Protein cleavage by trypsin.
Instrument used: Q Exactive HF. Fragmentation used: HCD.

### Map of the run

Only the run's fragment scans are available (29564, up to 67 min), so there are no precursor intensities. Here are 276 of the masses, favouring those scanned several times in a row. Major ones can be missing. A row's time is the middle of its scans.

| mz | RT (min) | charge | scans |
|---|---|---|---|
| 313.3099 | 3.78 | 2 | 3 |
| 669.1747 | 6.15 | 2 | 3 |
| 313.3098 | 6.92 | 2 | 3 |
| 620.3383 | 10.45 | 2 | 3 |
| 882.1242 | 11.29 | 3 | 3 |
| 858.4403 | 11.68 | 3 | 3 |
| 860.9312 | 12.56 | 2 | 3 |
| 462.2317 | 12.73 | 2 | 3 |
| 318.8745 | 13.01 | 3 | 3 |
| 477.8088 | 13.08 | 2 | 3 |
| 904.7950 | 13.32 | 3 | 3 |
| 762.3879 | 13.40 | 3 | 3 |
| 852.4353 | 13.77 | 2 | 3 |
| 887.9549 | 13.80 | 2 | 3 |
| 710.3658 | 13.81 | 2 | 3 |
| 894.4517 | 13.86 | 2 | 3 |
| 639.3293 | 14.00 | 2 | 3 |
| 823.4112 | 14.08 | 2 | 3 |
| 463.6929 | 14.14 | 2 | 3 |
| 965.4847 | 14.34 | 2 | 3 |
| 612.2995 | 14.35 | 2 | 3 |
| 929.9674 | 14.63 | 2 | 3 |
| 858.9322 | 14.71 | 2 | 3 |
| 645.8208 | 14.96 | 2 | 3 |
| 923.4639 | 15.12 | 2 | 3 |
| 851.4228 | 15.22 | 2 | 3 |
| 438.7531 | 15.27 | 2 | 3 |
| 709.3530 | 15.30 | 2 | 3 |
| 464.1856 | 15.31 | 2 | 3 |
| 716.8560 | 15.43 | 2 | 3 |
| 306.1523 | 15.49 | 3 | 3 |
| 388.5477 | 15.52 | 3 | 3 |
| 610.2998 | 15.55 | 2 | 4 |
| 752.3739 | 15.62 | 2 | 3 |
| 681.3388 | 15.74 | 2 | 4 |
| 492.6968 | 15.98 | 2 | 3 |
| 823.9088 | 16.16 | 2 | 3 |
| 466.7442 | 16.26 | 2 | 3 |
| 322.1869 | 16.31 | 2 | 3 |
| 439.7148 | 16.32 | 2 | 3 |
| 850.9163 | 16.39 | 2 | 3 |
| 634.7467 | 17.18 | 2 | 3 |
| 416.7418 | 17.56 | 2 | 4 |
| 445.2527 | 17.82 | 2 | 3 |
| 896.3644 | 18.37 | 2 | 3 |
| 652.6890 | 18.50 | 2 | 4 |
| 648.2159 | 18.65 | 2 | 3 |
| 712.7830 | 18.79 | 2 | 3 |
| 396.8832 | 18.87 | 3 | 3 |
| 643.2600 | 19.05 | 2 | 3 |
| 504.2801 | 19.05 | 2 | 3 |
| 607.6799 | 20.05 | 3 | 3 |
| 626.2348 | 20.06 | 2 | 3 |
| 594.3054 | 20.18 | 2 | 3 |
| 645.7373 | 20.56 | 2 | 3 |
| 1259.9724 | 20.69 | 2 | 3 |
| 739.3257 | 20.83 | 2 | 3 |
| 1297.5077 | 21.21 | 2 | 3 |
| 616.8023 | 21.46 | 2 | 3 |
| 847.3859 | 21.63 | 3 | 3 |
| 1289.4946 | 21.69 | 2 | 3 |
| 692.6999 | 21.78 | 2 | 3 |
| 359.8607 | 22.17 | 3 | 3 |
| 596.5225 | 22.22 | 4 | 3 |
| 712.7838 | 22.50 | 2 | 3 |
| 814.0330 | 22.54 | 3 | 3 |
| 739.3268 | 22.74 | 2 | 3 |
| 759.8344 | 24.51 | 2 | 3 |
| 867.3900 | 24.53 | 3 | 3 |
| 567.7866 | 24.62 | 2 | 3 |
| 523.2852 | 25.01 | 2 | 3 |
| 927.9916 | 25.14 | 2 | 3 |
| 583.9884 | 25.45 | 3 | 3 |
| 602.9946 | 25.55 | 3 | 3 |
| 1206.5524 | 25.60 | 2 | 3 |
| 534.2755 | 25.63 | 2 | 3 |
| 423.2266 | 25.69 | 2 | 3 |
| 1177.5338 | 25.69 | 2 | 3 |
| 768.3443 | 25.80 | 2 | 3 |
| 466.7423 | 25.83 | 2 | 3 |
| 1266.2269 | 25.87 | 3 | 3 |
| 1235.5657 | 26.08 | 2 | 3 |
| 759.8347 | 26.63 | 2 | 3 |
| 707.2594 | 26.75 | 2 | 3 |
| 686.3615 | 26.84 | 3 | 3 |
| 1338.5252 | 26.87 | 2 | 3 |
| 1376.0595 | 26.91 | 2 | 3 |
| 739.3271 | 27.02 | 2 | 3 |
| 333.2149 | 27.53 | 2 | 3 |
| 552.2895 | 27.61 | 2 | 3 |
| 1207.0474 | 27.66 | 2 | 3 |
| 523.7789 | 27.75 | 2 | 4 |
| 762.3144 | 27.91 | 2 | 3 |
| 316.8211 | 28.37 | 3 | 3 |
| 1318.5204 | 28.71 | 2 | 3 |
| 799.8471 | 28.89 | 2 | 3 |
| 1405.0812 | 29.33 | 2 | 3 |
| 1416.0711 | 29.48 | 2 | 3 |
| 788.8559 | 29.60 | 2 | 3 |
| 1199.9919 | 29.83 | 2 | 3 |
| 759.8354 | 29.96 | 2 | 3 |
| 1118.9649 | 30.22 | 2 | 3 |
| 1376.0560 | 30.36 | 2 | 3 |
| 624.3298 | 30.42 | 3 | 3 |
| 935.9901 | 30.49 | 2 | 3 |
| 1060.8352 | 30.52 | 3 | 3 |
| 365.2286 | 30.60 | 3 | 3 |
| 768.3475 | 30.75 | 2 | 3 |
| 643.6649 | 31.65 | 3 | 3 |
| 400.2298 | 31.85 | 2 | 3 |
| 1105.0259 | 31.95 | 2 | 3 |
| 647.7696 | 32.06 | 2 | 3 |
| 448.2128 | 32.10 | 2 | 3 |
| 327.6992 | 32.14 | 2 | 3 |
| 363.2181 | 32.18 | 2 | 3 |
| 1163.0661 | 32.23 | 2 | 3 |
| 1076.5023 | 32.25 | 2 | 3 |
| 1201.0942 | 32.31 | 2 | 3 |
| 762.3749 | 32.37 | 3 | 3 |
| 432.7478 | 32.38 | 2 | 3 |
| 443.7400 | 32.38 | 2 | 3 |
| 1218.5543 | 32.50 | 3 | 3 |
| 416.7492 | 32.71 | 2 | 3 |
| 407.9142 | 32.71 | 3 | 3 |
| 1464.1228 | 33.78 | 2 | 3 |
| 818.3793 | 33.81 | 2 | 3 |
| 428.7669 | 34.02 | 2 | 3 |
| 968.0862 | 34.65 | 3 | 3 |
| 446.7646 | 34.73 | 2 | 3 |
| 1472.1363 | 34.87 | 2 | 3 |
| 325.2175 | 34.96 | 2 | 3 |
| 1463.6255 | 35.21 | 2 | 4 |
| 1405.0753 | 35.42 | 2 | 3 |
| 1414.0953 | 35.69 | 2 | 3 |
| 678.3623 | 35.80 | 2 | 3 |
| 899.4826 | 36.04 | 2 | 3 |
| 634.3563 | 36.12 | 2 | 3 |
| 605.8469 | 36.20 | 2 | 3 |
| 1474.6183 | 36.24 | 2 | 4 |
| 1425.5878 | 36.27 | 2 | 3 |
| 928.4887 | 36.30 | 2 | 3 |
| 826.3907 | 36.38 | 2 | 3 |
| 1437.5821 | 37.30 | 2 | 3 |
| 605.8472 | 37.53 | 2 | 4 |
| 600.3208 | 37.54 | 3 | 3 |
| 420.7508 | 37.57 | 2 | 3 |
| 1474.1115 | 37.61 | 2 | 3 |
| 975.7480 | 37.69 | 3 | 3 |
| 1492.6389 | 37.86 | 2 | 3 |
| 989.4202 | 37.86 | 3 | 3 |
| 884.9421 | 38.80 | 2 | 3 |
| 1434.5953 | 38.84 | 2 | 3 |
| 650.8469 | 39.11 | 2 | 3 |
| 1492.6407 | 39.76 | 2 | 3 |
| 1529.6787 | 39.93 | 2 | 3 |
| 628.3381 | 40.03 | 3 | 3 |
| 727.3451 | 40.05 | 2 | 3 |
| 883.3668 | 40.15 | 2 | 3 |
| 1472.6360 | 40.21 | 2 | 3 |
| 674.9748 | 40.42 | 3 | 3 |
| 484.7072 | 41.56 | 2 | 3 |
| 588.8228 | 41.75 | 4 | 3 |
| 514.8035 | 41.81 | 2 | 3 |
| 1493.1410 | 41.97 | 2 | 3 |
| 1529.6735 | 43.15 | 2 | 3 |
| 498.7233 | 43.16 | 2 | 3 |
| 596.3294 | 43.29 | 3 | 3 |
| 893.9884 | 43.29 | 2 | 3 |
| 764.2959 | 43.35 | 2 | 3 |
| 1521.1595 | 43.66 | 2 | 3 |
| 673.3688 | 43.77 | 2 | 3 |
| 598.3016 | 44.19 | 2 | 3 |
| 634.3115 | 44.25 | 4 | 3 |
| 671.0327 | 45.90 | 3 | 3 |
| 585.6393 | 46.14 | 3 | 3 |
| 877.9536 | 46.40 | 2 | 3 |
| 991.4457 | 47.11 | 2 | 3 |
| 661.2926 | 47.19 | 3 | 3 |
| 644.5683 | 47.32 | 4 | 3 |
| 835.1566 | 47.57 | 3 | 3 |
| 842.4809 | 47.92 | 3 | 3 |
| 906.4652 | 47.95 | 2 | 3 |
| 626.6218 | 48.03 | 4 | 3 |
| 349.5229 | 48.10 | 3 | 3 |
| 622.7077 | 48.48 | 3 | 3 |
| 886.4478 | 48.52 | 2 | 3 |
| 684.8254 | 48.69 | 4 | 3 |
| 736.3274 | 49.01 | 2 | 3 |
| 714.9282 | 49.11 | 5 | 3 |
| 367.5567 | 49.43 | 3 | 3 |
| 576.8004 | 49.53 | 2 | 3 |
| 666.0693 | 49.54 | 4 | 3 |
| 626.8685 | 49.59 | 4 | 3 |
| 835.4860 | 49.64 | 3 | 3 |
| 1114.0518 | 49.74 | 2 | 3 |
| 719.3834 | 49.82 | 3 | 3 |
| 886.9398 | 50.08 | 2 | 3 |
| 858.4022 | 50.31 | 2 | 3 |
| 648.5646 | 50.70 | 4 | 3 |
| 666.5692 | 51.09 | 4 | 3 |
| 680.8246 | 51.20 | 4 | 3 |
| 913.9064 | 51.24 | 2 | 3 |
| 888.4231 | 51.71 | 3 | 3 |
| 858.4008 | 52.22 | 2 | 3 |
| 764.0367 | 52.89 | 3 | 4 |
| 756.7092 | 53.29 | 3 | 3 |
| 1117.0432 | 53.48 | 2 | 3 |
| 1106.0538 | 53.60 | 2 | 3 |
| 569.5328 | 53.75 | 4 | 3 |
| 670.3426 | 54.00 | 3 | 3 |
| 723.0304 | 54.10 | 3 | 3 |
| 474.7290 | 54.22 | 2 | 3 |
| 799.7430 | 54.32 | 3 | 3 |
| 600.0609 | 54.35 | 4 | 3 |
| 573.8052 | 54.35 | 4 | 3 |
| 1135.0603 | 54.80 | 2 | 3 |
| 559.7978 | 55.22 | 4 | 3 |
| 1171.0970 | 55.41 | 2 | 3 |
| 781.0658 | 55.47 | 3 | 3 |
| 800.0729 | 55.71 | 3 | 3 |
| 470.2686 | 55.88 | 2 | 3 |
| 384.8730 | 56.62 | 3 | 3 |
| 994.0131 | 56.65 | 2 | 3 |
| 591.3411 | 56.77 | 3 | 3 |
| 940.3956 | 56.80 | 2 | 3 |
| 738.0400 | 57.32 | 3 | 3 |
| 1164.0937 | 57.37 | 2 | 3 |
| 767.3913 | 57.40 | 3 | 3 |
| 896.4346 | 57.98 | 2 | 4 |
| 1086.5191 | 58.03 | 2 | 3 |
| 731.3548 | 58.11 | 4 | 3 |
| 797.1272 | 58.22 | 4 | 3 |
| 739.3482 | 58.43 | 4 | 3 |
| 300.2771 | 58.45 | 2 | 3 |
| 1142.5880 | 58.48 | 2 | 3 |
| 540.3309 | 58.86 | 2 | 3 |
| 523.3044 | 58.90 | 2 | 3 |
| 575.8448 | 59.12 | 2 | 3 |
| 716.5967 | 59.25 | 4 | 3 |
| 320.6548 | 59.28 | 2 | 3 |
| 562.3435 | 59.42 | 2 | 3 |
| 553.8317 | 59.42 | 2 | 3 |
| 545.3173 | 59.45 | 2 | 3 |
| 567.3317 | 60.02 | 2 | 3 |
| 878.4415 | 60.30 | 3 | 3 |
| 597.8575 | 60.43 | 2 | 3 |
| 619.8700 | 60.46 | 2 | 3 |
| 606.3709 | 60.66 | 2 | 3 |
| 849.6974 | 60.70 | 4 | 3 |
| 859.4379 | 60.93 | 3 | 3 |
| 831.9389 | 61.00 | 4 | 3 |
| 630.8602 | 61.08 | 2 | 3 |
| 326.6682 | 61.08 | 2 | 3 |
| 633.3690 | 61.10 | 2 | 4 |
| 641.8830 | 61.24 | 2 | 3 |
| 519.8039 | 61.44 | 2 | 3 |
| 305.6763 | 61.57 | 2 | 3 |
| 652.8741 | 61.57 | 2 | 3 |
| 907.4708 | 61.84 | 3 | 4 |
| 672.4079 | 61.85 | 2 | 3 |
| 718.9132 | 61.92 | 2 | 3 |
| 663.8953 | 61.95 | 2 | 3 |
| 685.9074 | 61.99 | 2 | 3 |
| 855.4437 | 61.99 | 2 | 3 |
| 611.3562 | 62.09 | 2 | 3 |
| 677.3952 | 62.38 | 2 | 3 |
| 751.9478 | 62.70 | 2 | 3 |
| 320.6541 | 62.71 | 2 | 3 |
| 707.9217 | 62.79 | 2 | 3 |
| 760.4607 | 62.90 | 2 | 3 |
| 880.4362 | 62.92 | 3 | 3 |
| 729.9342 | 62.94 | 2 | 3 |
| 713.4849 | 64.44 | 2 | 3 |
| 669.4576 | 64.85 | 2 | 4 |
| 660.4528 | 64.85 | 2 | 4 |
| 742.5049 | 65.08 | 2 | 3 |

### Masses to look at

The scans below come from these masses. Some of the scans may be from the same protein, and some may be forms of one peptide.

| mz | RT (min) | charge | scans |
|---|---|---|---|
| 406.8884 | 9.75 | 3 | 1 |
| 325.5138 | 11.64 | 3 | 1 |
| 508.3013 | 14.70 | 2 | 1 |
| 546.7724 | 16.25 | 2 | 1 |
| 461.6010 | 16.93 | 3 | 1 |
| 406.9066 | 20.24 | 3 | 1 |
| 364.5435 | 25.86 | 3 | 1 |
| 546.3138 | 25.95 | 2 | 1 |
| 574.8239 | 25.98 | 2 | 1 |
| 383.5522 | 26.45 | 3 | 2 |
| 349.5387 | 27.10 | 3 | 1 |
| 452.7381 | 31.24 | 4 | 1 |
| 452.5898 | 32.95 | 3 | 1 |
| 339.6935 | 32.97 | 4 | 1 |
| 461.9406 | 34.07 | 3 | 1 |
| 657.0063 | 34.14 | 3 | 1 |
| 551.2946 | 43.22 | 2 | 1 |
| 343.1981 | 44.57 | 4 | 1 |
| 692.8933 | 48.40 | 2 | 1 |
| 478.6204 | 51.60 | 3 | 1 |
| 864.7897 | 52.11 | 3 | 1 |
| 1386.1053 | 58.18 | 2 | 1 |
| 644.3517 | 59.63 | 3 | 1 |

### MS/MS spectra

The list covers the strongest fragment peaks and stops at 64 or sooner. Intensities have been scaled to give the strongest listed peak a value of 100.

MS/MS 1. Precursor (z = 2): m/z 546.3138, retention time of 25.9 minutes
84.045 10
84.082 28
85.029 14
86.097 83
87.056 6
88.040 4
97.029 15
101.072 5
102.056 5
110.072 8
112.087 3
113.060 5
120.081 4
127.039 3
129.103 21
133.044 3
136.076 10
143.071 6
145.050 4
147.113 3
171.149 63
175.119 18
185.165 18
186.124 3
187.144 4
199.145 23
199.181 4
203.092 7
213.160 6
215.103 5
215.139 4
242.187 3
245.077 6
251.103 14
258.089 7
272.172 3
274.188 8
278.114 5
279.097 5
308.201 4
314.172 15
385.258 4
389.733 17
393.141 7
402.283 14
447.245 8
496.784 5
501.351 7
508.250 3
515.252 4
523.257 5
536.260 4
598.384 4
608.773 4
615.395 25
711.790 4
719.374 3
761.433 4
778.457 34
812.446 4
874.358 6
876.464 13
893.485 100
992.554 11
Explained peaks: 175.119 = y1 +R; 274.188 = y2 +V; 402.283 = y3 +K; 501.351 = y4 +V; 615.395 = y5 +N; 308.201 = y5++; 778.457 = y6 +Y; 389.733 = y6++; 893.485 = y7 +D; 447.245 = y7++; 992.554 = y8 +V; 496.784 = y8++; 199.145 = b2 +VV; 314.172 = b3 +D; 385.258 = y3-NH3; 761.433 = y6-NH3; 876.464 = y7-NH3; 171.149 = a2; 215.103 = internal-VD; 251.103 = internal-DY-CO; 278.114 = internal-YN; 279.097 = internal-DY; 393.141 = internal-DYN; 84.082 = immonium K-NH3; 87.056 = immonium N; 88.040 = immonium D; 112.087 = immonium R-NH3; 136.076 = immonium Y
Likeliest peptide: VVDYNVKVR
Match probability: 0.99
Competing matches: none

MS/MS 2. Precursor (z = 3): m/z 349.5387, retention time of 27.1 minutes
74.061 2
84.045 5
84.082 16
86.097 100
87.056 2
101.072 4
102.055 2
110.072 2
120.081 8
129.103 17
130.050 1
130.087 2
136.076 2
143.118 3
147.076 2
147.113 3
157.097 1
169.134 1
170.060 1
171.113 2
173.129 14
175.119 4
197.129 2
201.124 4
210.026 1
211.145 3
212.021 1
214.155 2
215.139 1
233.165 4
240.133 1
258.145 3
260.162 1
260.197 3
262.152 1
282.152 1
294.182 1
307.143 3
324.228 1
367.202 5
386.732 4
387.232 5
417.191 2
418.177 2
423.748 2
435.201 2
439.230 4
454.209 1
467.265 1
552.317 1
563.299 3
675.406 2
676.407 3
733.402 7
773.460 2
Explained peaks: 147.113 = y1 +K; 74.061 = y1++; 307.143 = y2 +C[Carbamidomethyl]; 435.201 = y3 +Q; 563.299 = y4 +K; 282.152 = y4++; 733.402 = y6 +GI; 367.202 = y6++; 423.748 = y7++ +L; 467.265 = y8++ +S; 201.124 = b2 +IS; 129.103 = y1-H2O; 130.087 = y1-NH3; 417.191 = y3-H2O; 418.177 = y3-NH3; 173.129 = a2; 143.118 = internal-LG-CO; 171.113 = internal-LG; 240.133 = internal-SLG-H2O; 258.145 = internal-SLG; 84.045 = immonium Q-NH3; 84.082 = immonium K-NH3; 86.097 = immonium L/I; 101.072 = immonium Q
Likeliest peptide: ISLGIKQC[Carbamidomethyl]K
Match probability: 0.99
Competing matches: none

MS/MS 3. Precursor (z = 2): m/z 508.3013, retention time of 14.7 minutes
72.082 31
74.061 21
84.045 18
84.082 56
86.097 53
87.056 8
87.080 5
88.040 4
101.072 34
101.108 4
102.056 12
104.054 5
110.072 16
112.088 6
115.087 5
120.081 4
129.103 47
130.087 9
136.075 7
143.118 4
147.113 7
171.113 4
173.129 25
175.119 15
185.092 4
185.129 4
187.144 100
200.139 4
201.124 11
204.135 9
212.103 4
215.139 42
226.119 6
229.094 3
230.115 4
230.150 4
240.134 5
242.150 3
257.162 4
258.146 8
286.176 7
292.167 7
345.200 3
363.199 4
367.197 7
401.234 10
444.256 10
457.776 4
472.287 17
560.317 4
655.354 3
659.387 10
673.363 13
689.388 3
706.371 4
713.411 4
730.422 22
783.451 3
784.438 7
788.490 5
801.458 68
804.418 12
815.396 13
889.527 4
Explained peaks: 147.113 = y1 +K; 560.317 = y4 +REQ; 659.387 = y5 +V; 730.422 = y6 +A; 801.458 = y7 +A; 401.234 = y7++; 457.776 = y8++ +L; 215.139 = b2 +TL; 286.176 = b3 +A; 129.103 = y1-H2O; 130.087 = y1-NH3; 257.162 = y2-H2O; 258.146 = y2-NH3; 783.451 = y7-H2O; 784.438 = y7-NH3; 74.061 = a1; 187.144 = a2; 143.118 = internal-AV-CO; 171.113 = internal-AV; 185.129 = internal-LA; 242.150 = internal-AAV; 72.082 = immonium V; 84.045 = immonium E-H2O; 84.082 = immonium K-NH3; 86.097 = immonium L/I; 101.072 = immonium Q; 101.108 = immonium K; 102.056 = immonium E; 112.088 = immonium R-NH3
Likeliest peptide: TLAAVREQK
Match probability: 0.99
Competing matches: none

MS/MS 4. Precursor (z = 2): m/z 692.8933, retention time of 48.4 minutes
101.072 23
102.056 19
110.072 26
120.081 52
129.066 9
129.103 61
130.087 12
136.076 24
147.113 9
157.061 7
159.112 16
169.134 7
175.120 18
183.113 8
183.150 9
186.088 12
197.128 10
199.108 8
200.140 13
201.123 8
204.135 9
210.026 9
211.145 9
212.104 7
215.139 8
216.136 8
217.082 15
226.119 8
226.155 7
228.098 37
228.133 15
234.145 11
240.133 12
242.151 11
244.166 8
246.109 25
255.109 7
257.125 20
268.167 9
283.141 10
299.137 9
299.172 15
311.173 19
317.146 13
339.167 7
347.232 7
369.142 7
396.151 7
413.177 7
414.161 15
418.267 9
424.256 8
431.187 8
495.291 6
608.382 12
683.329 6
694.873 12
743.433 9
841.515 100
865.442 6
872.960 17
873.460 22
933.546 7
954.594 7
Explained peaks: 147.113 = y1 +K; 234.145 = y2 +S; 347.232 = y3 +L; 418.267 = y4 +A; 841.515 = y8; 954.594 = y9 +I; 246.109 = b3 +SSA; 317.146 = b4 +A; 431.187 = b5 +N; 129.103 = y1-H2O; 130.087 = y1-NH3; 216.136 = y2-H2O; 157.061 = b2-H2O; 228.098 = b3-H2O; 299.137 = b4-H2O; 413.177 = b5-H2O; 414.161 = b5-NH3; 257.125 = internal-AAN; 299.172 = internal-ANI; 311.173 = internal-PVN; 424.256 = internal-NIPV; 495.291 = internal-PVNLA; 608.382 = internal-PVNLAL
Likeliest peptide: SSAANIPVNLALSK
Match probability: 0.99
Competing matches: none

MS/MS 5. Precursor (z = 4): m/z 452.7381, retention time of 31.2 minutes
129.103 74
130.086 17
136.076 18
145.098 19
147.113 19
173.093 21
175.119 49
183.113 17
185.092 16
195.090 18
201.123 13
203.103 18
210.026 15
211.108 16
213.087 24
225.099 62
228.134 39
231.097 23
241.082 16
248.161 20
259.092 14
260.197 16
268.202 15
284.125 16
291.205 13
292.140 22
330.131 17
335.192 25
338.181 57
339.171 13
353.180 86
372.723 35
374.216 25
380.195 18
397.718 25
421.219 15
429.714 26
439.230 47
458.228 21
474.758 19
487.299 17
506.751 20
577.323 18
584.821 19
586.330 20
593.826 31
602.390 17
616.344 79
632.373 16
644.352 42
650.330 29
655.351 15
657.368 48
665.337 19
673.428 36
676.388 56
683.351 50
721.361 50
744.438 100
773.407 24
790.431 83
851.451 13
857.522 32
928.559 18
Explained peaks: 147.113 = y1 +K; 650.330 = y5; 721.361 = y6 +A; 429.714 = y7++ +H; 458.228 = y8++ +G; 506.751 = y9++ +P; 225.099 = b2 +SH; 338.181 = b3 +L; 439.230 = b4 +T; 683.351 = b6 +PF; 129.103 = y1-H2O; 130.086 = y1-NH3; 586.330 = y5-CH4SO; 657.368 = y6-CH4SO; 397.718 = y7-CH4SO++; 851.451 = y8-CH4SO; 474.758 = y9-CH4SO++; 421.219 = b4-H2O; 665.337 = b6-H2O; 292.140 = internal-PGH
Likeliest peptide: SHLTPFLPGHAAM[Oxidation]ERK
Match probability: 0.99
Competing matches: none

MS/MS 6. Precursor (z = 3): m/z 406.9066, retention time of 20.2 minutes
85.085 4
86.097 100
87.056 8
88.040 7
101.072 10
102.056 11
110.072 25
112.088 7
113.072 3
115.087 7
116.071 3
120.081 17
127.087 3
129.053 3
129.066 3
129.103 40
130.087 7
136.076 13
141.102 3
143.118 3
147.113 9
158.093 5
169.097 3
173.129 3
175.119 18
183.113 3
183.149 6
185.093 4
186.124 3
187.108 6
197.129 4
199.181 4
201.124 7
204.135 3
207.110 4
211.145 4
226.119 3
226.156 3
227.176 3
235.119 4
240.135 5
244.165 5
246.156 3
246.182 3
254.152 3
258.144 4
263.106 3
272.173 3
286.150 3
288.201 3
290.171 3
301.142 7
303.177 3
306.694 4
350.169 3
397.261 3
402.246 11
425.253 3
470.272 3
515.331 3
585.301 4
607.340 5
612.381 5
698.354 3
Explained peaks: 175.119 = y1 +R; 303.177 = y2 +Q; 402.246 = y3 +V; 515.331 = y4 +L; 612.381 = y5 +P; 306.694 = y5++; 470.272 = b4; 158.093 = y1-NH3; 286.150 = y2-NH3; 88.040 = a1; 187.108 = a2; 183.149 = internal-PL-CO; 211.145 = internal-PL; 235.119 = internal-HP; 86.097 = immonium L/I; 101.072 = immonium Q; 110.072 = immonium H; 112.088 = immonium R-NH3
Likeliest peptide: DVVRHPLVQR
Match probability: 0.99
Competing matches: none

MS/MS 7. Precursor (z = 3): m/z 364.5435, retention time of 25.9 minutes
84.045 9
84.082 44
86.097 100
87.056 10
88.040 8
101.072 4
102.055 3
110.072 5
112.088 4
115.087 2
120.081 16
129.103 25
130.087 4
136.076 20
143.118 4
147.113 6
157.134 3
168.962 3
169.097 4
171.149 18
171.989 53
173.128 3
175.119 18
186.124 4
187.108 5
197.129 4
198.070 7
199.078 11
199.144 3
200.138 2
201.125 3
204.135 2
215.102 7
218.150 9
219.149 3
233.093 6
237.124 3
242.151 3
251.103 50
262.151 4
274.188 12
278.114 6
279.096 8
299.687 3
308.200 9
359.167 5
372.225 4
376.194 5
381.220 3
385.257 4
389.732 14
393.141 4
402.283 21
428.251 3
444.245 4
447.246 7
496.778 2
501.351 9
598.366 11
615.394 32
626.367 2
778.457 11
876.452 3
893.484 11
The same neutral mass as scan 1, in a different charge state and at about the same time. Shared peaks include scan 1's y4, y5, y5++, y6, y6++, y7, y7++ and y8++.
Explained peaks: 175.119 = y1 +R; 274.188 = y2 +V; 402.283 = y3 +K; 501.351 = y4 +V; 615.394 = y5 +N; 308.200 = y5++; 778.457 = y6 +Y; 389.732 = y6++; 893.484 = y7 +D; 447.246 = y7++; 496.778 = y8++ +V; 199.144 = b2 +VV; 385.257 = y3-NH3; 598.366 = y5-NH3; 299.687 = y5-NH3++; 381.220 = y6-NH3++; 876.452 = y7-NH3; 171.149 = a2; 393.141 = internal-DYN; 84.082 = immonium K-NH3; 87.056 = immonium N; 88.040 = immonium D; 112.088 = immonium R-NH3; 136.076 = immonium Y
Likeliest peptide: VVDYNVKVR
Match probability: 0.99
Competing matches: none

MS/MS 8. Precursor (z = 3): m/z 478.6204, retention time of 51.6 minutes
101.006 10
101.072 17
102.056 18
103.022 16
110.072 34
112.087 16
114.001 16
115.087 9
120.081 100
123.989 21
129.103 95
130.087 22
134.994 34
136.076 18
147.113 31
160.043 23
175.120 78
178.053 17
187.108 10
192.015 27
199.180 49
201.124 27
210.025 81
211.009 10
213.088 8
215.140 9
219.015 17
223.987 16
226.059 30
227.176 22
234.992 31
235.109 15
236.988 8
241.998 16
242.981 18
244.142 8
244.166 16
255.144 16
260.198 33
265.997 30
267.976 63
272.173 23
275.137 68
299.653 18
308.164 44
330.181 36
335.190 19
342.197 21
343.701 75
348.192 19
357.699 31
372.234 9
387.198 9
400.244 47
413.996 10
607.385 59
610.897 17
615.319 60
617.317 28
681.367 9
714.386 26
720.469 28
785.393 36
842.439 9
Explained peaks: 147.113 = y1 +K; 260.198 = y2 +L; 607.385 = y5 +FSL; 720.469 = y6 +I; 244.142 = b2 +SR; 372.234 = b3 +K; 615.319 = b5 +QD; 308.164 = b5++; 714.386 = b6 +V; 357.699 = b6++; 129.103 = y1-H2O; 130.087 = y1-NH3; 299.653 = b5-NH3++; 330.181 = internal-IFS-H2O; 348.192 = internal-IFS; 101.072 = immonium Q; 112.087 = immonium R-NH3; 120.081 = immonium F
Likeliest peptide: SRKQDVIFSLLK
Match probability: 0.99
Competing matches: none

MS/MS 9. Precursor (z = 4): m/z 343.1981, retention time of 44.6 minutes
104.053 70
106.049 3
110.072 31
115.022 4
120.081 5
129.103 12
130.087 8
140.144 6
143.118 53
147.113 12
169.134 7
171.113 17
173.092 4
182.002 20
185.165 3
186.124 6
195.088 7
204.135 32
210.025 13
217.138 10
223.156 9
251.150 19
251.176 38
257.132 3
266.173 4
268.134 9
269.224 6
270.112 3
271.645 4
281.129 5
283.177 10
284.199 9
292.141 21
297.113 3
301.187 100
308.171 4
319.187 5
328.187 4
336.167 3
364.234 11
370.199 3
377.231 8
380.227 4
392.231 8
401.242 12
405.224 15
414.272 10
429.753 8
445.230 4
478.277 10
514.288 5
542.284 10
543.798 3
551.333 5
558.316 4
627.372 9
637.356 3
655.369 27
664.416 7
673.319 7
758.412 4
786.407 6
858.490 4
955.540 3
Explained peaks: 147.113 = y1 +K; 204.135 = y2 +G; 301.187 = y3 +P; 414.272 = y4 +L; 551.333 = y5 +H; 664.416 = y6 +I; 401.242 = y7++ +H; 858.490 = y8 +G; 429.753 = y8++; 955.540 = y9 +P; 478.277 = y9++; 319.187 = y9+++; 543.798 = y10++ +M; 171.113 = b2 +IG; 284.199 = b3 +I; 129.103 = y1-H2O; 130.087 = y1-NH3; 186.124 = y2-H2O; 283.177 = y3-H2O; 143.118 = a2; 195.088 = internal-GH; 223.156 = internal-HI-CO; 251.150 = internal-HI; 292.141 = internal-PGH; 308.171 = internal-GHI; 364.234 = internal-IHL; 405.224 = internal-PGHI; 445.230 = internal-GHIH; 542.284 = internal-PGHIH; 655.369 = internal-PGHIHL; 104.053 = immonium M; 110.072 = immonium H
Likeliest peptide: IGIMPGHIHLPGK
Match probability: 0.99
Competing matches: none

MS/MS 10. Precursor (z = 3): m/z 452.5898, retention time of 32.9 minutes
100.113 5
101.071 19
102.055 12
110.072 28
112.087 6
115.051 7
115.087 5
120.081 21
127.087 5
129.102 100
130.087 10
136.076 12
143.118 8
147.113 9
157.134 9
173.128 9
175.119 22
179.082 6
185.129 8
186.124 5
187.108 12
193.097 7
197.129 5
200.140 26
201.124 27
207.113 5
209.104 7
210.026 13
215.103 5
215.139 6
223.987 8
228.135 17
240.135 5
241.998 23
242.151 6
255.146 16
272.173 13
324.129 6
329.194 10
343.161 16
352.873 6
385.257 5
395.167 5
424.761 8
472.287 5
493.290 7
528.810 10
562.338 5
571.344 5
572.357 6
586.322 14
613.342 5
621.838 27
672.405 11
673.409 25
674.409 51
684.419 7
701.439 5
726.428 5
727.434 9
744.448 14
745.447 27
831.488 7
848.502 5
Explained peaks: 175.119 = y1 +R; 701.439 = y6; 848.502 = y7 +F; 424.761 = y7++; 493.290 = y8++ +H; 528.810 = y9++ +A; 352.873 = y9+++; 586.322 = y10++ +D; 621.838 = y11++ +A; 185.129 = b2 +IA; 684.419 = y6-NH3; 831.488 = y7-NH3; 157.134 = a2; 324.129 = internal-DAH; 395.167 = internal-ADAH; 110.072 = immonium H; 112.087 = immonium R-NH3; 120.081 = immonium F
Likeliest peptide: IADAHFIGIRSR
Match probability: 0.99
Competing matches: none

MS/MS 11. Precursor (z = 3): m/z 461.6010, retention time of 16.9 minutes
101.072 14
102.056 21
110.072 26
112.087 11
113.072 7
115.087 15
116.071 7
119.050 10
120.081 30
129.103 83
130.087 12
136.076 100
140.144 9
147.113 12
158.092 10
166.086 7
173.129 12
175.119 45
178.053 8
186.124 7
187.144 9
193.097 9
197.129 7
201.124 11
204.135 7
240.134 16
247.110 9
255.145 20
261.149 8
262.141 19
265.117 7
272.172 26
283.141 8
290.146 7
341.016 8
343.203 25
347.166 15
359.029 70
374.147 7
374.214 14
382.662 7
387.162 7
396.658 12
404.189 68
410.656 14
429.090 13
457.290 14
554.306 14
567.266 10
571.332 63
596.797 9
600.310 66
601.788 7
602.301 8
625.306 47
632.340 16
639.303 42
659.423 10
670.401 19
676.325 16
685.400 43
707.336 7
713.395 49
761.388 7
Explained peaks: 175.119 = y1 +R; 272.172 = y2 +P; 457.290 = y4 +GK; 571.332 = y5 +N; 670.401 = y6 +V; 201.124 = b2 +TV; 600.310 = b5 +REN; 713.395 = b6 +I; 158.092 = y1-NH3; 255.145 = y2-NH3; 554.306 = y5-NH3; 173.129 = a2; 685.400 = a6; 102.056 = immonium E; 112.087 = immonium R-NH3
Likeliest peptide: TVRENIVNGKPR
Match probability: 0.99
Competing matches: none

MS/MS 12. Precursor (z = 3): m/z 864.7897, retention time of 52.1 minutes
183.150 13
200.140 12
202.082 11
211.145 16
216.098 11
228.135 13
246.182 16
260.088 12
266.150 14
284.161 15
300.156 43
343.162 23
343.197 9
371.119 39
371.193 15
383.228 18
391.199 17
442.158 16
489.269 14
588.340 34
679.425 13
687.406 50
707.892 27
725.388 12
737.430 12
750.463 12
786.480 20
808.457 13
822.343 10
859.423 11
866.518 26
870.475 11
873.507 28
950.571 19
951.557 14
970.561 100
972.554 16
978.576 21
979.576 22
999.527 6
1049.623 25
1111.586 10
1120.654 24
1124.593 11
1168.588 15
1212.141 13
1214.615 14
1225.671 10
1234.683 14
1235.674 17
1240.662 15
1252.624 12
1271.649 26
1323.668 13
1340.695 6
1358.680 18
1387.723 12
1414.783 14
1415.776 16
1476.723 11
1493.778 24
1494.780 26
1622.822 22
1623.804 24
Explained peaks: 246.182 = y2 +VK; 489.269 = y4 +NE; 588.340 = y5 +V; 687.406 = y6 +V; 786.480 = y7 +V; 873.507 = y8 +S; 970.561 = y9 +P; 1214.615 = y11 +DE; 1271.649 = y12 +G; 1358.680 = y13 +S; 1111.586 = y21++; 300.156 = b3 +AVE; 371.193 = b4 +A; 737.430 = b7 +PLR; 978.576 = b9 +QI; 1049.623 = b10 +A; 1120.654 = b11 +A; 1234.683 = b12 +N; 1493.778 = b15 +SGD; 1622.822 = b16 +E; 343.197 = a4; 183.150 = internal-PL-CO; 202.082 = internal-NS; 211.145 = internal-PL; 260.088 = internal-SGD; 266.150 = internal-PSV-H2O; 284.161 = internal-PSV; 343.162 = internal-VNE; 383.228 = internal-PSVV; 679.425 = internal-PLRQIA; 979.576 = b9 iso1; 1494.780 = b15 iso1
Likeliest peptide: AVEAPLRQIAANSGDEPSVVVNEVK
Match probability: 0.99
Competing matches: none

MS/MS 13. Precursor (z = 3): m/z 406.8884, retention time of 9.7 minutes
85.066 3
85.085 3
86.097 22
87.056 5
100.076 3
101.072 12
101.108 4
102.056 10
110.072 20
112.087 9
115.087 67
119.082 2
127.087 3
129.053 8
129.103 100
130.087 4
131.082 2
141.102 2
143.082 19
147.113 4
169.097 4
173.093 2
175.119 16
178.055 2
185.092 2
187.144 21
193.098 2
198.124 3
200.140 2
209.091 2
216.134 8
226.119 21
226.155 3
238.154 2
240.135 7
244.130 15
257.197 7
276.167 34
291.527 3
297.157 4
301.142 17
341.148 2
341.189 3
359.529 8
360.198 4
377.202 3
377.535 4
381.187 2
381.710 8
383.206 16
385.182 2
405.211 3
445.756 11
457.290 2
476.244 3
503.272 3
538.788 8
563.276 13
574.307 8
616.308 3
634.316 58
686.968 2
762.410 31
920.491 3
Explained peaks: 175.119 = y1 +R; 276.167 = y2 +T; 405.211 = y3 +E; 476.244 = y4 +A; 563.276 = y5 +S; 634.316 = y6 +A; 762.410 = y7 +K; 381.710 = y7++; 445.756 = y8++ +K; 503.272 = y9++ +D; 538.788 = y10++ +A; 359.529 = y10+++; 574.307 = y11++ +A; 383.206 = y11+++; 143.082 = b2 +AA; 616.308 = y6-H2O; 115.087 = a2; 200.140 = internal-KA; 216.134 = internal-DK-CO; 244.130 = internal-DK; 257.197 = internal-KK; 101.108 = immonium K; 102.056 = immonium E; 112.087 = immonium R-NH3
Likeliest peptide: AAADKKASAETR
Match probability: 0.99
Competing matches: none

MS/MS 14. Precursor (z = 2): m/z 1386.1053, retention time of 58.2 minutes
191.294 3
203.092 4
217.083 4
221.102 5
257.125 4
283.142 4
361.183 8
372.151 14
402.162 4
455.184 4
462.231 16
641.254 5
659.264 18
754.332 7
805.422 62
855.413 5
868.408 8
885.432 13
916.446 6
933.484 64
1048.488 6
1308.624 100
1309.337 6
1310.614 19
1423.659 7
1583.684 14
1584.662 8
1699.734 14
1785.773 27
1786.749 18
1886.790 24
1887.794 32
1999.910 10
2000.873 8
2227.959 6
Explained peaks: 361.183 = y3 +GER; 462.231 = y4 +T; 805.422 = y7 +PFV; 933.484 = y8 +Q; 1308.624 = y11 +PYD; 1423.659 = y12 +D; 1583.684 = y13 +C[Carbamidomethyl]; 1886.790 = y16 +TSD; 2227.959 = y19 +DLL; 217.083 = b2 +TD; 402.162 = b4 +AN; 659.264 = b7 +AAD; 885.432 = b9 +LL; 916.446 = y8-NH3; 455.184 = b5-H2O; 641.254 = b7-H2O; 754.332 = b8-H2O; 868.408 = b9-NH3; 257.125 = internal-ANA; 372.151 = internal-DANA; 1887.794 = y16 iso1
Likeliest peptide: TDANAADLLTSDC[Carbamidomethyl]DPYDQPFVTGER
Match probability: 0.99
Competing matches: none

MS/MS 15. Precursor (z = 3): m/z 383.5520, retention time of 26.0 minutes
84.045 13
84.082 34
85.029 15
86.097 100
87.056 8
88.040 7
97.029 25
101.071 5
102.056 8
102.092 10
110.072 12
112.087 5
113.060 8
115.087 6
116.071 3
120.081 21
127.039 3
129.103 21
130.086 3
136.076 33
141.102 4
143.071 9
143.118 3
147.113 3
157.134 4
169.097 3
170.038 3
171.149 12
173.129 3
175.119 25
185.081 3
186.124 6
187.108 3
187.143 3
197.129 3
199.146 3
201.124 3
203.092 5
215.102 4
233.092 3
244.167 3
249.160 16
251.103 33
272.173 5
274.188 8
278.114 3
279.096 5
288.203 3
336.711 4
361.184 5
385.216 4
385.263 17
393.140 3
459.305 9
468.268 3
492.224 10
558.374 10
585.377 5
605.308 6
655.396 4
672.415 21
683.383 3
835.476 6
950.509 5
Against scan 1, this peptide measures about 57.02 Da heavier. The peaks in common include that scan's b2, y1 and y2. Moved by the same mass, divided by the ion's charge: scan 1's y3 to 459.305, y4 to 558.374, y5 to 672.415, y5++ to 336.711, y6 to 835.476.
Explained peaks: 175.119 = y1 +R; 274.188 = y2 +V; 459.305 = y3 +K[Carbamidomethyl]; 558.374 = y4 +V; 672.415 = y5 +N; 336.711 = y5++; 835.476 = y6 +Y; 950.509 = y7 +D; 199.146 = b2 +VV; 655.396 = y5-NH3; 171.149 = a2; 393.140 = internal-DYN; 87.056 = immonium N; 88.040 = immonium D; 112.087 = immonium R-NH3; 136.076 = immonium Y
Likeliest peptide: VVDYNVK[Carbamidomethyl]VR
Match probability: 0.90
Competing matches: none

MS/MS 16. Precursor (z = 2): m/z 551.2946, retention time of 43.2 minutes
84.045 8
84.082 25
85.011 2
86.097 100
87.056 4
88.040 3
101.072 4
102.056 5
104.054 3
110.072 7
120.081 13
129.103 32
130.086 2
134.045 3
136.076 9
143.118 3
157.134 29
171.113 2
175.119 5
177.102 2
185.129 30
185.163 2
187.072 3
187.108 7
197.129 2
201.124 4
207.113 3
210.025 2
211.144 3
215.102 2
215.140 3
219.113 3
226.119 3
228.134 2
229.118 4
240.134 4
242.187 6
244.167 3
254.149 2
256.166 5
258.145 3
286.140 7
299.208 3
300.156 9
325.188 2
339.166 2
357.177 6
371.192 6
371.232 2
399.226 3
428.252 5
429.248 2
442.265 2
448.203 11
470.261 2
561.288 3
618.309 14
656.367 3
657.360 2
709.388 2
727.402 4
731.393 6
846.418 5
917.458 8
Explained peaks: 134.045 = y1 +N[Deamidated]; 448.203 = y4 +KEG; 561.288 = y5 +L; 618.309 = y6 +G; 731.393 = y7 +L; 846.418 = y8 +D; 917.458 = y9 +A; 185.129 = b2 +AL; 256.166 = b3 +A; 371.192 = b4 +D; 157.134 = a2; 143.118 = internal-LG-CO; 171.113 = internal-LG; 187.072 = internal-AD; 201.124 = internal-DL-CO; 229.118 = internal-DL; 240.134 = internal-KE-H2O; 242.187 = internal-LK; 258.145 = internal-KE; 286.140 = internal-DLG; 299.208 = internal-GLK; 300.156 = internal-LAD; 357.177 = internal-ADLG; 371.232 = internal-LKE; 399.226 = internal-DLGL; 428.252 = internal-GLKE; 84.045 = immonium E-H2O; 84.082 = immonium K-NH3; 86.097 = immonium L/I; 88.040 = immonium D; 102.056 = immonium E
Likeliest peptide: ALADLGLKEGN[Deamidated]
Match probability: 0.99
Competing matches: none

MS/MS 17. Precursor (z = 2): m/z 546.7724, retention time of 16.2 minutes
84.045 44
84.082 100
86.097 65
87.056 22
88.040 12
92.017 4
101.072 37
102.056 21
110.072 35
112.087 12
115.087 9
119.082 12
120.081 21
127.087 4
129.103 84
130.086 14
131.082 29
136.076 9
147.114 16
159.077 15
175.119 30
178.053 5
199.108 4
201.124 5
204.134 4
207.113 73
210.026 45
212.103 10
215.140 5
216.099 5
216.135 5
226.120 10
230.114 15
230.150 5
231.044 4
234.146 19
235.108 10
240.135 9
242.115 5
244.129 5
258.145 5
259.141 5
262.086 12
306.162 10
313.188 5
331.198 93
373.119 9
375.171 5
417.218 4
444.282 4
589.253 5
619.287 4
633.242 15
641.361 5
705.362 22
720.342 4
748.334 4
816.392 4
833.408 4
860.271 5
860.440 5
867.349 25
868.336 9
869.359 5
Explained peaks: 147.114 = y1 +K; 234.146 = y2 +S; 331.198 = y3 +P; 444.282 = y4 +I; 705.362 = y6 +NM[Oxidation]; 417.218 = y7++ +Q; 159.077 = b2 +SA; 129.103 = y1-H2O; 130.086 = y1-NH3; 216.135 = y2-H2O; 313.188 = y3-H2O; 641.361 = y6-CH4SO; 816.392 = y7-NH3; 242.115 = b3-H2O; 131.082 = a2; 375.171 = internal-NM[Oxidation]I; 84.045 = immonium Q-NH3; 84.082 = immonium K-NH3; 86.097 = immonium L/I; 87.056 = immonium N; 101.072 = immonium Q
Likeliest peptide: SATQNM[Oxidation]IPSK
Match probability: 0.99
Competing matches: none

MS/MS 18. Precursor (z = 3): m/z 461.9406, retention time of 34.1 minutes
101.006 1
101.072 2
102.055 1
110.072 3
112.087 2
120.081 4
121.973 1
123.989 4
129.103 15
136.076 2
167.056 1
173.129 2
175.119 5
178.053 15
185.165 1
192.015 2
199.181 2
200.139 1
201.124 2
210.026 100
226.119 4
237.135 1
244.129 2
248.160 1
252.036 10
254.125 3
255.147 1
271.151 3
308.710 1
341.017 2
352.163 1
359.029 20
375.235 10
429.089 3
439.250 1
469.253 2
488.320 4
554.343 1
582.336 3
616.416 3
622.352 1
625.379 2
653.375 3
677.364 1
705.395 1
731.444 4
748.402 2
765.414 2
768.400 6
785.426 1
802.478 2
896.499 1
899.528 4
Explained peaks: 175.119 = y1 +R; 375.235 = y3 +SL; 488.320 = y4 +I; 616.416 = y5 +K; 308.710 = y5++; 731.444 = y6 +D; 802.478 = y7 +A; 271.151 = b2 +NR; 469.253 = b4 +PT; 582.336 = b5 +L; 653.375 = b6 +A; 768.400 = b7 +D; 896.499 = b8 +K; 254.125 = b2-NH3; 554.343 = a5; 625.379 = a6; 112.087 = immonium R-NH3
Likeliest peptide: NRPTLADKISLR
Match probability: 0.99
Competing matches: none

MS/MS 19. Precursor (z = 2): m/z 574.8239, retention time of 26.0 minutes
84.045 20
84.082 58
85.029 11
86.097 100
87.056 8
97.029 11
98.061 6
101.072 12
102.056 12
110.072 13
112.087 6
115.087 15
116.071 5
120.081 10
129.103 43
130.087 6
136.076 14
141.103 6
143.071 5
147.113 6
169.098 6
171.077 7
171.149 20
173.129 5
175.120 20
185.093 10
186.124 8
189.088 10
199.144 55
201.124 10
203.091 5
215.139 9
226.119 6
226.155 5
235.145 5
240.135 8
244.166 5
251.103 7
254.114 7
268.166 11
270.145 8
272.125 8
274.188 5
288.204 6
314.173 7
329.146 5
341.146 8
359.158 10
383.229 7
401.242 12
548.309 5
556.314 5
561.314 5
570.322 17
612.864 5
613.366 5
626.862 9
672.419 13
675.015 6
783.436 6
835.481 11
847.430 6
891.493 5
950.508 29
Same neutral mass as scan 15, at another charge and at about the same time. The peaks in common include that scan's b2, y1, y2, y5, y6 and y7.
Explained peaks: 175.120 = y1 +R; 274.188 = y2 +V; 672.419 = y5 +NVK[Carbamidomethyl]; 835.481 = y6 +Y; 950.508 = y7 +D; 199.144 = b2 +VV; 314.173 = b3 +D; 171.149 = a2; 87.056 = immonium N; 112.087 = immonium R-NH3; 136.076 = immonium Y
Likeliest peptide: VVDYNVK[Carbamidomethyl]VR
Match probability: 0.70
Competing matches: none

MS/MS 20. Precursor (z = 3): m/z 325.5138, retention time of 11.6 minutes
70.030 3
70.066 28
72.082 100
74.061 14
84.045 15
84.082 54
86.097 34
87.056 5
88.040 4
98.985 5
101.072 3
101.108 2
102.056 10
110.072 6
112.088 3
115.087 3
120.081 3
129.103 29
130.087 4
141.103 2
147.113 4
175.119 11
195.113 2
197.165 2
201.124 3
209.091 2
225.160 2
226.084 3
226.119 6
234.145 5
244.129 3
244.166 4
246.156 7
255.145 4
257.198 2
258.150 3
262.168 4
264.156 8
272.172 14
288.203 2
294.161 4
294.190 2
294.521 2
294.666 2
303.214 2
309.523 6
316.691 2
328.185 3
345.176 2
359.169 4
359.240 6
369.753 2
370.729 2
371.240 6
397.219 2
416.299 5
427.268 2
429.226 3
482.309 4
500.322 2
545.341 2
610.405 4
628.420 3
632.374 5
Explained peaks: 147.113 = y1 +K; 74.061 = y1++; 303.214 = y2 +R; 416.299 = y3 +L; 545.341 = y4 +E; 632.374 = y5 +S; 316.691 = y5++; 129.103 = y1-H2O; 130.087 = y1-NH3; 429.226 = y7-H2O++; 201.124 = a2; 72.082 = immonium V; 84.045 = immonium E-H2O; 84.082 = immonium K-NH3; 86.097 = immonium L/I; 87.056 = immonium N; 101.108 = immonium K; 102.056 = immonium E; 112.088 = immonium R-NH3
Likeliest peptide: VENSELRK
Match probability: 0.98
Competing matches: none

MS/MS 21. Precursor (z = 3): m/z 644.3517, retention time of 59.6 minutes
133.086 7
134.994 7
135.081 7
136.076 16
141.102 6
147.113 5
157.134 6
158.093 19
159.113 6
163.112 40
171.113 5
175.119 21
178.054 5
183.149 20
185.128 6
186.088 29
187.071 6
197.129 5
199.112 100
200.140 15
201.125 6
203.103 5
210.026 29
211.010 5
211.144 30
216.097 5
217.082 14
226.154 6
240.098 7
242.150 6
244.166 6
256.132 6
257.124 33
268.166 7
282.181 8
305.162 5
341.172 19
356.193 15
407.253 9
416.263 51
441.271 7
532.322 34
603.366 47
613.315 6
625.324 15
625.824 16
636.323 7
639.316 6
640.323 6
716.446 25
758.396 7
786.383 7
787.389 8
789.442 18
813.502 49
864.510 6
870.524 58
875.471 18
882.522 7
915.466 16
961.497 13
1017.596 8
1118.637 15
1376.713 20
Explained peaks: 175.119 = y1 +R; 532.322 = y4 +PLF; 603.366 = y5 +A; 716.446 = y6 +L; 813.502 = y7 +P; 407.253 = y7++; 870.524 = y8 +G; 1017.596 = y9 +F; 1118.637 = y10 +T; 1376.713 = y12 +EE; 186.088 = b2 +NA; 257.124 = b3 +A; 356.193 = b4 +V; 305.162 = y2-NH3; 240.098 = b3-NH3; 158.093 = a2; 242.150 = internal-AAV; 268.166 = internal-GPL; 282.181 = internal-PLA
Likeliest peptide: NAAVAKEETFGPLAPLFR
Match probability: 0.99
Competing matches: none

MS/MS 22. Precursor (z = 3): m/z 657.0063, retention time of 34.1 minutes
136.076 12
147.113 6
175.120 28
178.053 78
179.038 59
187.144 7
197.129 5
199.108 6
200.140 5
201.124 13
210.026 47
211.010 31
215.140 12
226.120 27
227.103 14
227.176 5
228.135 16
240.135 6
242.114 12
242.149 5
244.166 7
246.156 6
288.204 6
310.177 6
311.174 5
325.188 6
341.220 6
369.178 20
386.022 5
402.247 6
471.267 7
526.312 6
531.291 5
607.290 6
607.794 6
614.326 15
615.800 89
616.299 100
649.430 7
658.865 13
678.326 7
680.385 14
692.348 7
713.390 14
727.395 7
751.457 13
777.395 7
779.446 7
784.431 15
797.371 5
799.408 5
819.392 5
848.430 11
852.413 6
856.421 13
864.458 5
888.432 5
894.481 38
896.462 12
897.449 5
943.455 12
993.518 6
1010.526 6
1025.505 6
Explained peaks: 175.120 = y1 +R; 246.156 = y2 +A; 402.247 = y4 +GV; 531.291 = y5 +E; 678.326 = y6 +M[Oxidation]; 777.395 = y7 +V; 848.430 = y8 +A; 526.312 = b4; 680.385 = b6 +PG; 894.481 = b8 +VD; 897.449 = b17++; 614.326 = y6-CH4SO; 784.431 = y8-CH4SO; 1010.526 = y10-CH4SO
Likeliest peptide: LRQQPGVDPEAVM[Oxidation]EGVAR with an M+1 precursor
Match probability: 0.99
Competing matches: none

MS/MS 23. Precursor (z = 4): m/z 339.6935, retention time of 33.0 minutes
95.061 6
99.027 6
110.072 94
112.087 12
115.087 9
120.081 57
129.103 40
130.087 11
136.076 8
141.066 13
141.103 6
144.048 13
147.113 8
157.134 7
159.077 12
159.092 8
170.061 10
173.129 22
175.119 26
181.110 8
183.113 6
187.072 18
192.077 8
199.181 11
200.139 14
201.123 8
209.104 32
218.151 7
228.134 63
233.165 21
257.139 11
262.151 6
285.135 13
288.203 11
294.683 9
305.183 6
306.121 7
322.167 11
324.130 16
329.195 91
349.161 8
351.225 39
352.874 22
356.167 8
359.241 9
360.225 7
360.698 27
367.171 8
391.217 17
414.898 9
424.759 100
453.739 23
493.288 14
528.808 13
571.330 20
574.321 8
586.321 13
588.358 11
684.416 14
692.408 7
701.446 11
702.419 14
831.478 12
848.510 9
The same neutral mass as scan 10, in a different charge state and at about the same time. The peaks in common include that scan's y1, y6, y7, y7++, y8++, y9++, y9+++ and y10++.
Explained peaks: 175.119 = y1 +R; 262.151 = y2 +S; 588.358 = y5 +GIR; 294.683 = y5++; 701.446 = y6 +I; 351.225 = y6++; 848.510 = y7 +F; 424.759 = y7++; 493.288 = y8++ +H; 329.195 = y8+++; 528.808 = y9++ +A; 352.874 = y9+++; 586.321 = y10++ +D; 391.217 = y10+++; 414.898 = y11+++ +A; 571.330 = y5-NH3; 684.416 = y6-NH3; 831.478 = y7-NH3; 157.134 = a2; 159.077 = internal-AD-CO; 181.110 = internal-AH-CO; 187.072 = internal-AD; 209.104 = internal-AH; 257.139 = internal-HF-CO; 285.135 = internal-HF; 324.130 = internal-DAH; 110.072 = immonium H; 112.087 = immonium R-NH3; 120.081 = immonium F
Likeliest peptide: IADAHFIGIRSR
Match probability: 0.99
Competing matches: none

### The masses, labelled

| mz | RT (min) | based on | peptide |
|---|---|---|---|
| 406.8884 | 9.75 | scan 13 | AAADKKASAETR |
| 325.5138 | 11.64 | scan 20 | VENSELRK |
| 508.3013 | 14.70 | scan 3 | TLAAVREQK |
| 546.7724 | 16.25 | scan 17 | SATQNM[Oxidation]IPSK |
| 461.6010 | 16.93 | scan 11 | TVRENIVNGKPR |
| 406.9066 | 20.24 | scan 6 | DVVRHPLVQR |
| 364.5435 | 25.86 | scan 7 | VVDYNVKVR |
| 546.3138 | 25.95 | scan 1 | VVDYNVKVR |
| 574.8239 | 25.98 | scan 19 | VVDYNVK[Carbamidomethyl]VR (uncertain) |
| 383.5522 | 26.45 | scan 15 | VVDYNVK[Carbamidomethyl]VR |
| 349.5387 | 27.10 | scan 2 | ISLGIKQC[Carbamidomethyl]K |
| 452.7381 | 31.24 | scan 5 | SHLTPFLPGHAAM[Oxidation]ERK |
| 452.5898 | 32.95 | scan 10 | IADAHFIGIRSR |
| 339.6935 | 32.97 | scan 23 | IADAHFIGIRSR |
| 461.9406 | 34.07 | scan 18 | NRPTLADKISLR |
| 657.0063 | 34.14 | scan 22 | LRQQPGVDPEAVM[Oxidation]EGVAR with an M+1 precursor |
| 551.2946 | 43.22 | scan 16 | ALADLGLKEGN[Deamidated] |
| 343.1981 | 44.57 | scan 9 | IGIMPGHIHLPGK |
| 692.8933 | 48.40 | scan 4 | SSAANIPVNLALSK |
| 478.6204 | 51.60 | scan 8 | SRKQDVIFSLLK |
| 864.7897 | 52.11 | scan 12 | AVEAPLRQIAANSGDEPSVVVNEVK |
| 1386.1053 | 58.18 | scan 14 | TDANAADLLTSDC[Carbamidomethyl]DPYDQPFVTGER |
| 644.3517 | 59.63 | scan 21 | NAAVAKEETFGPLAPLFR |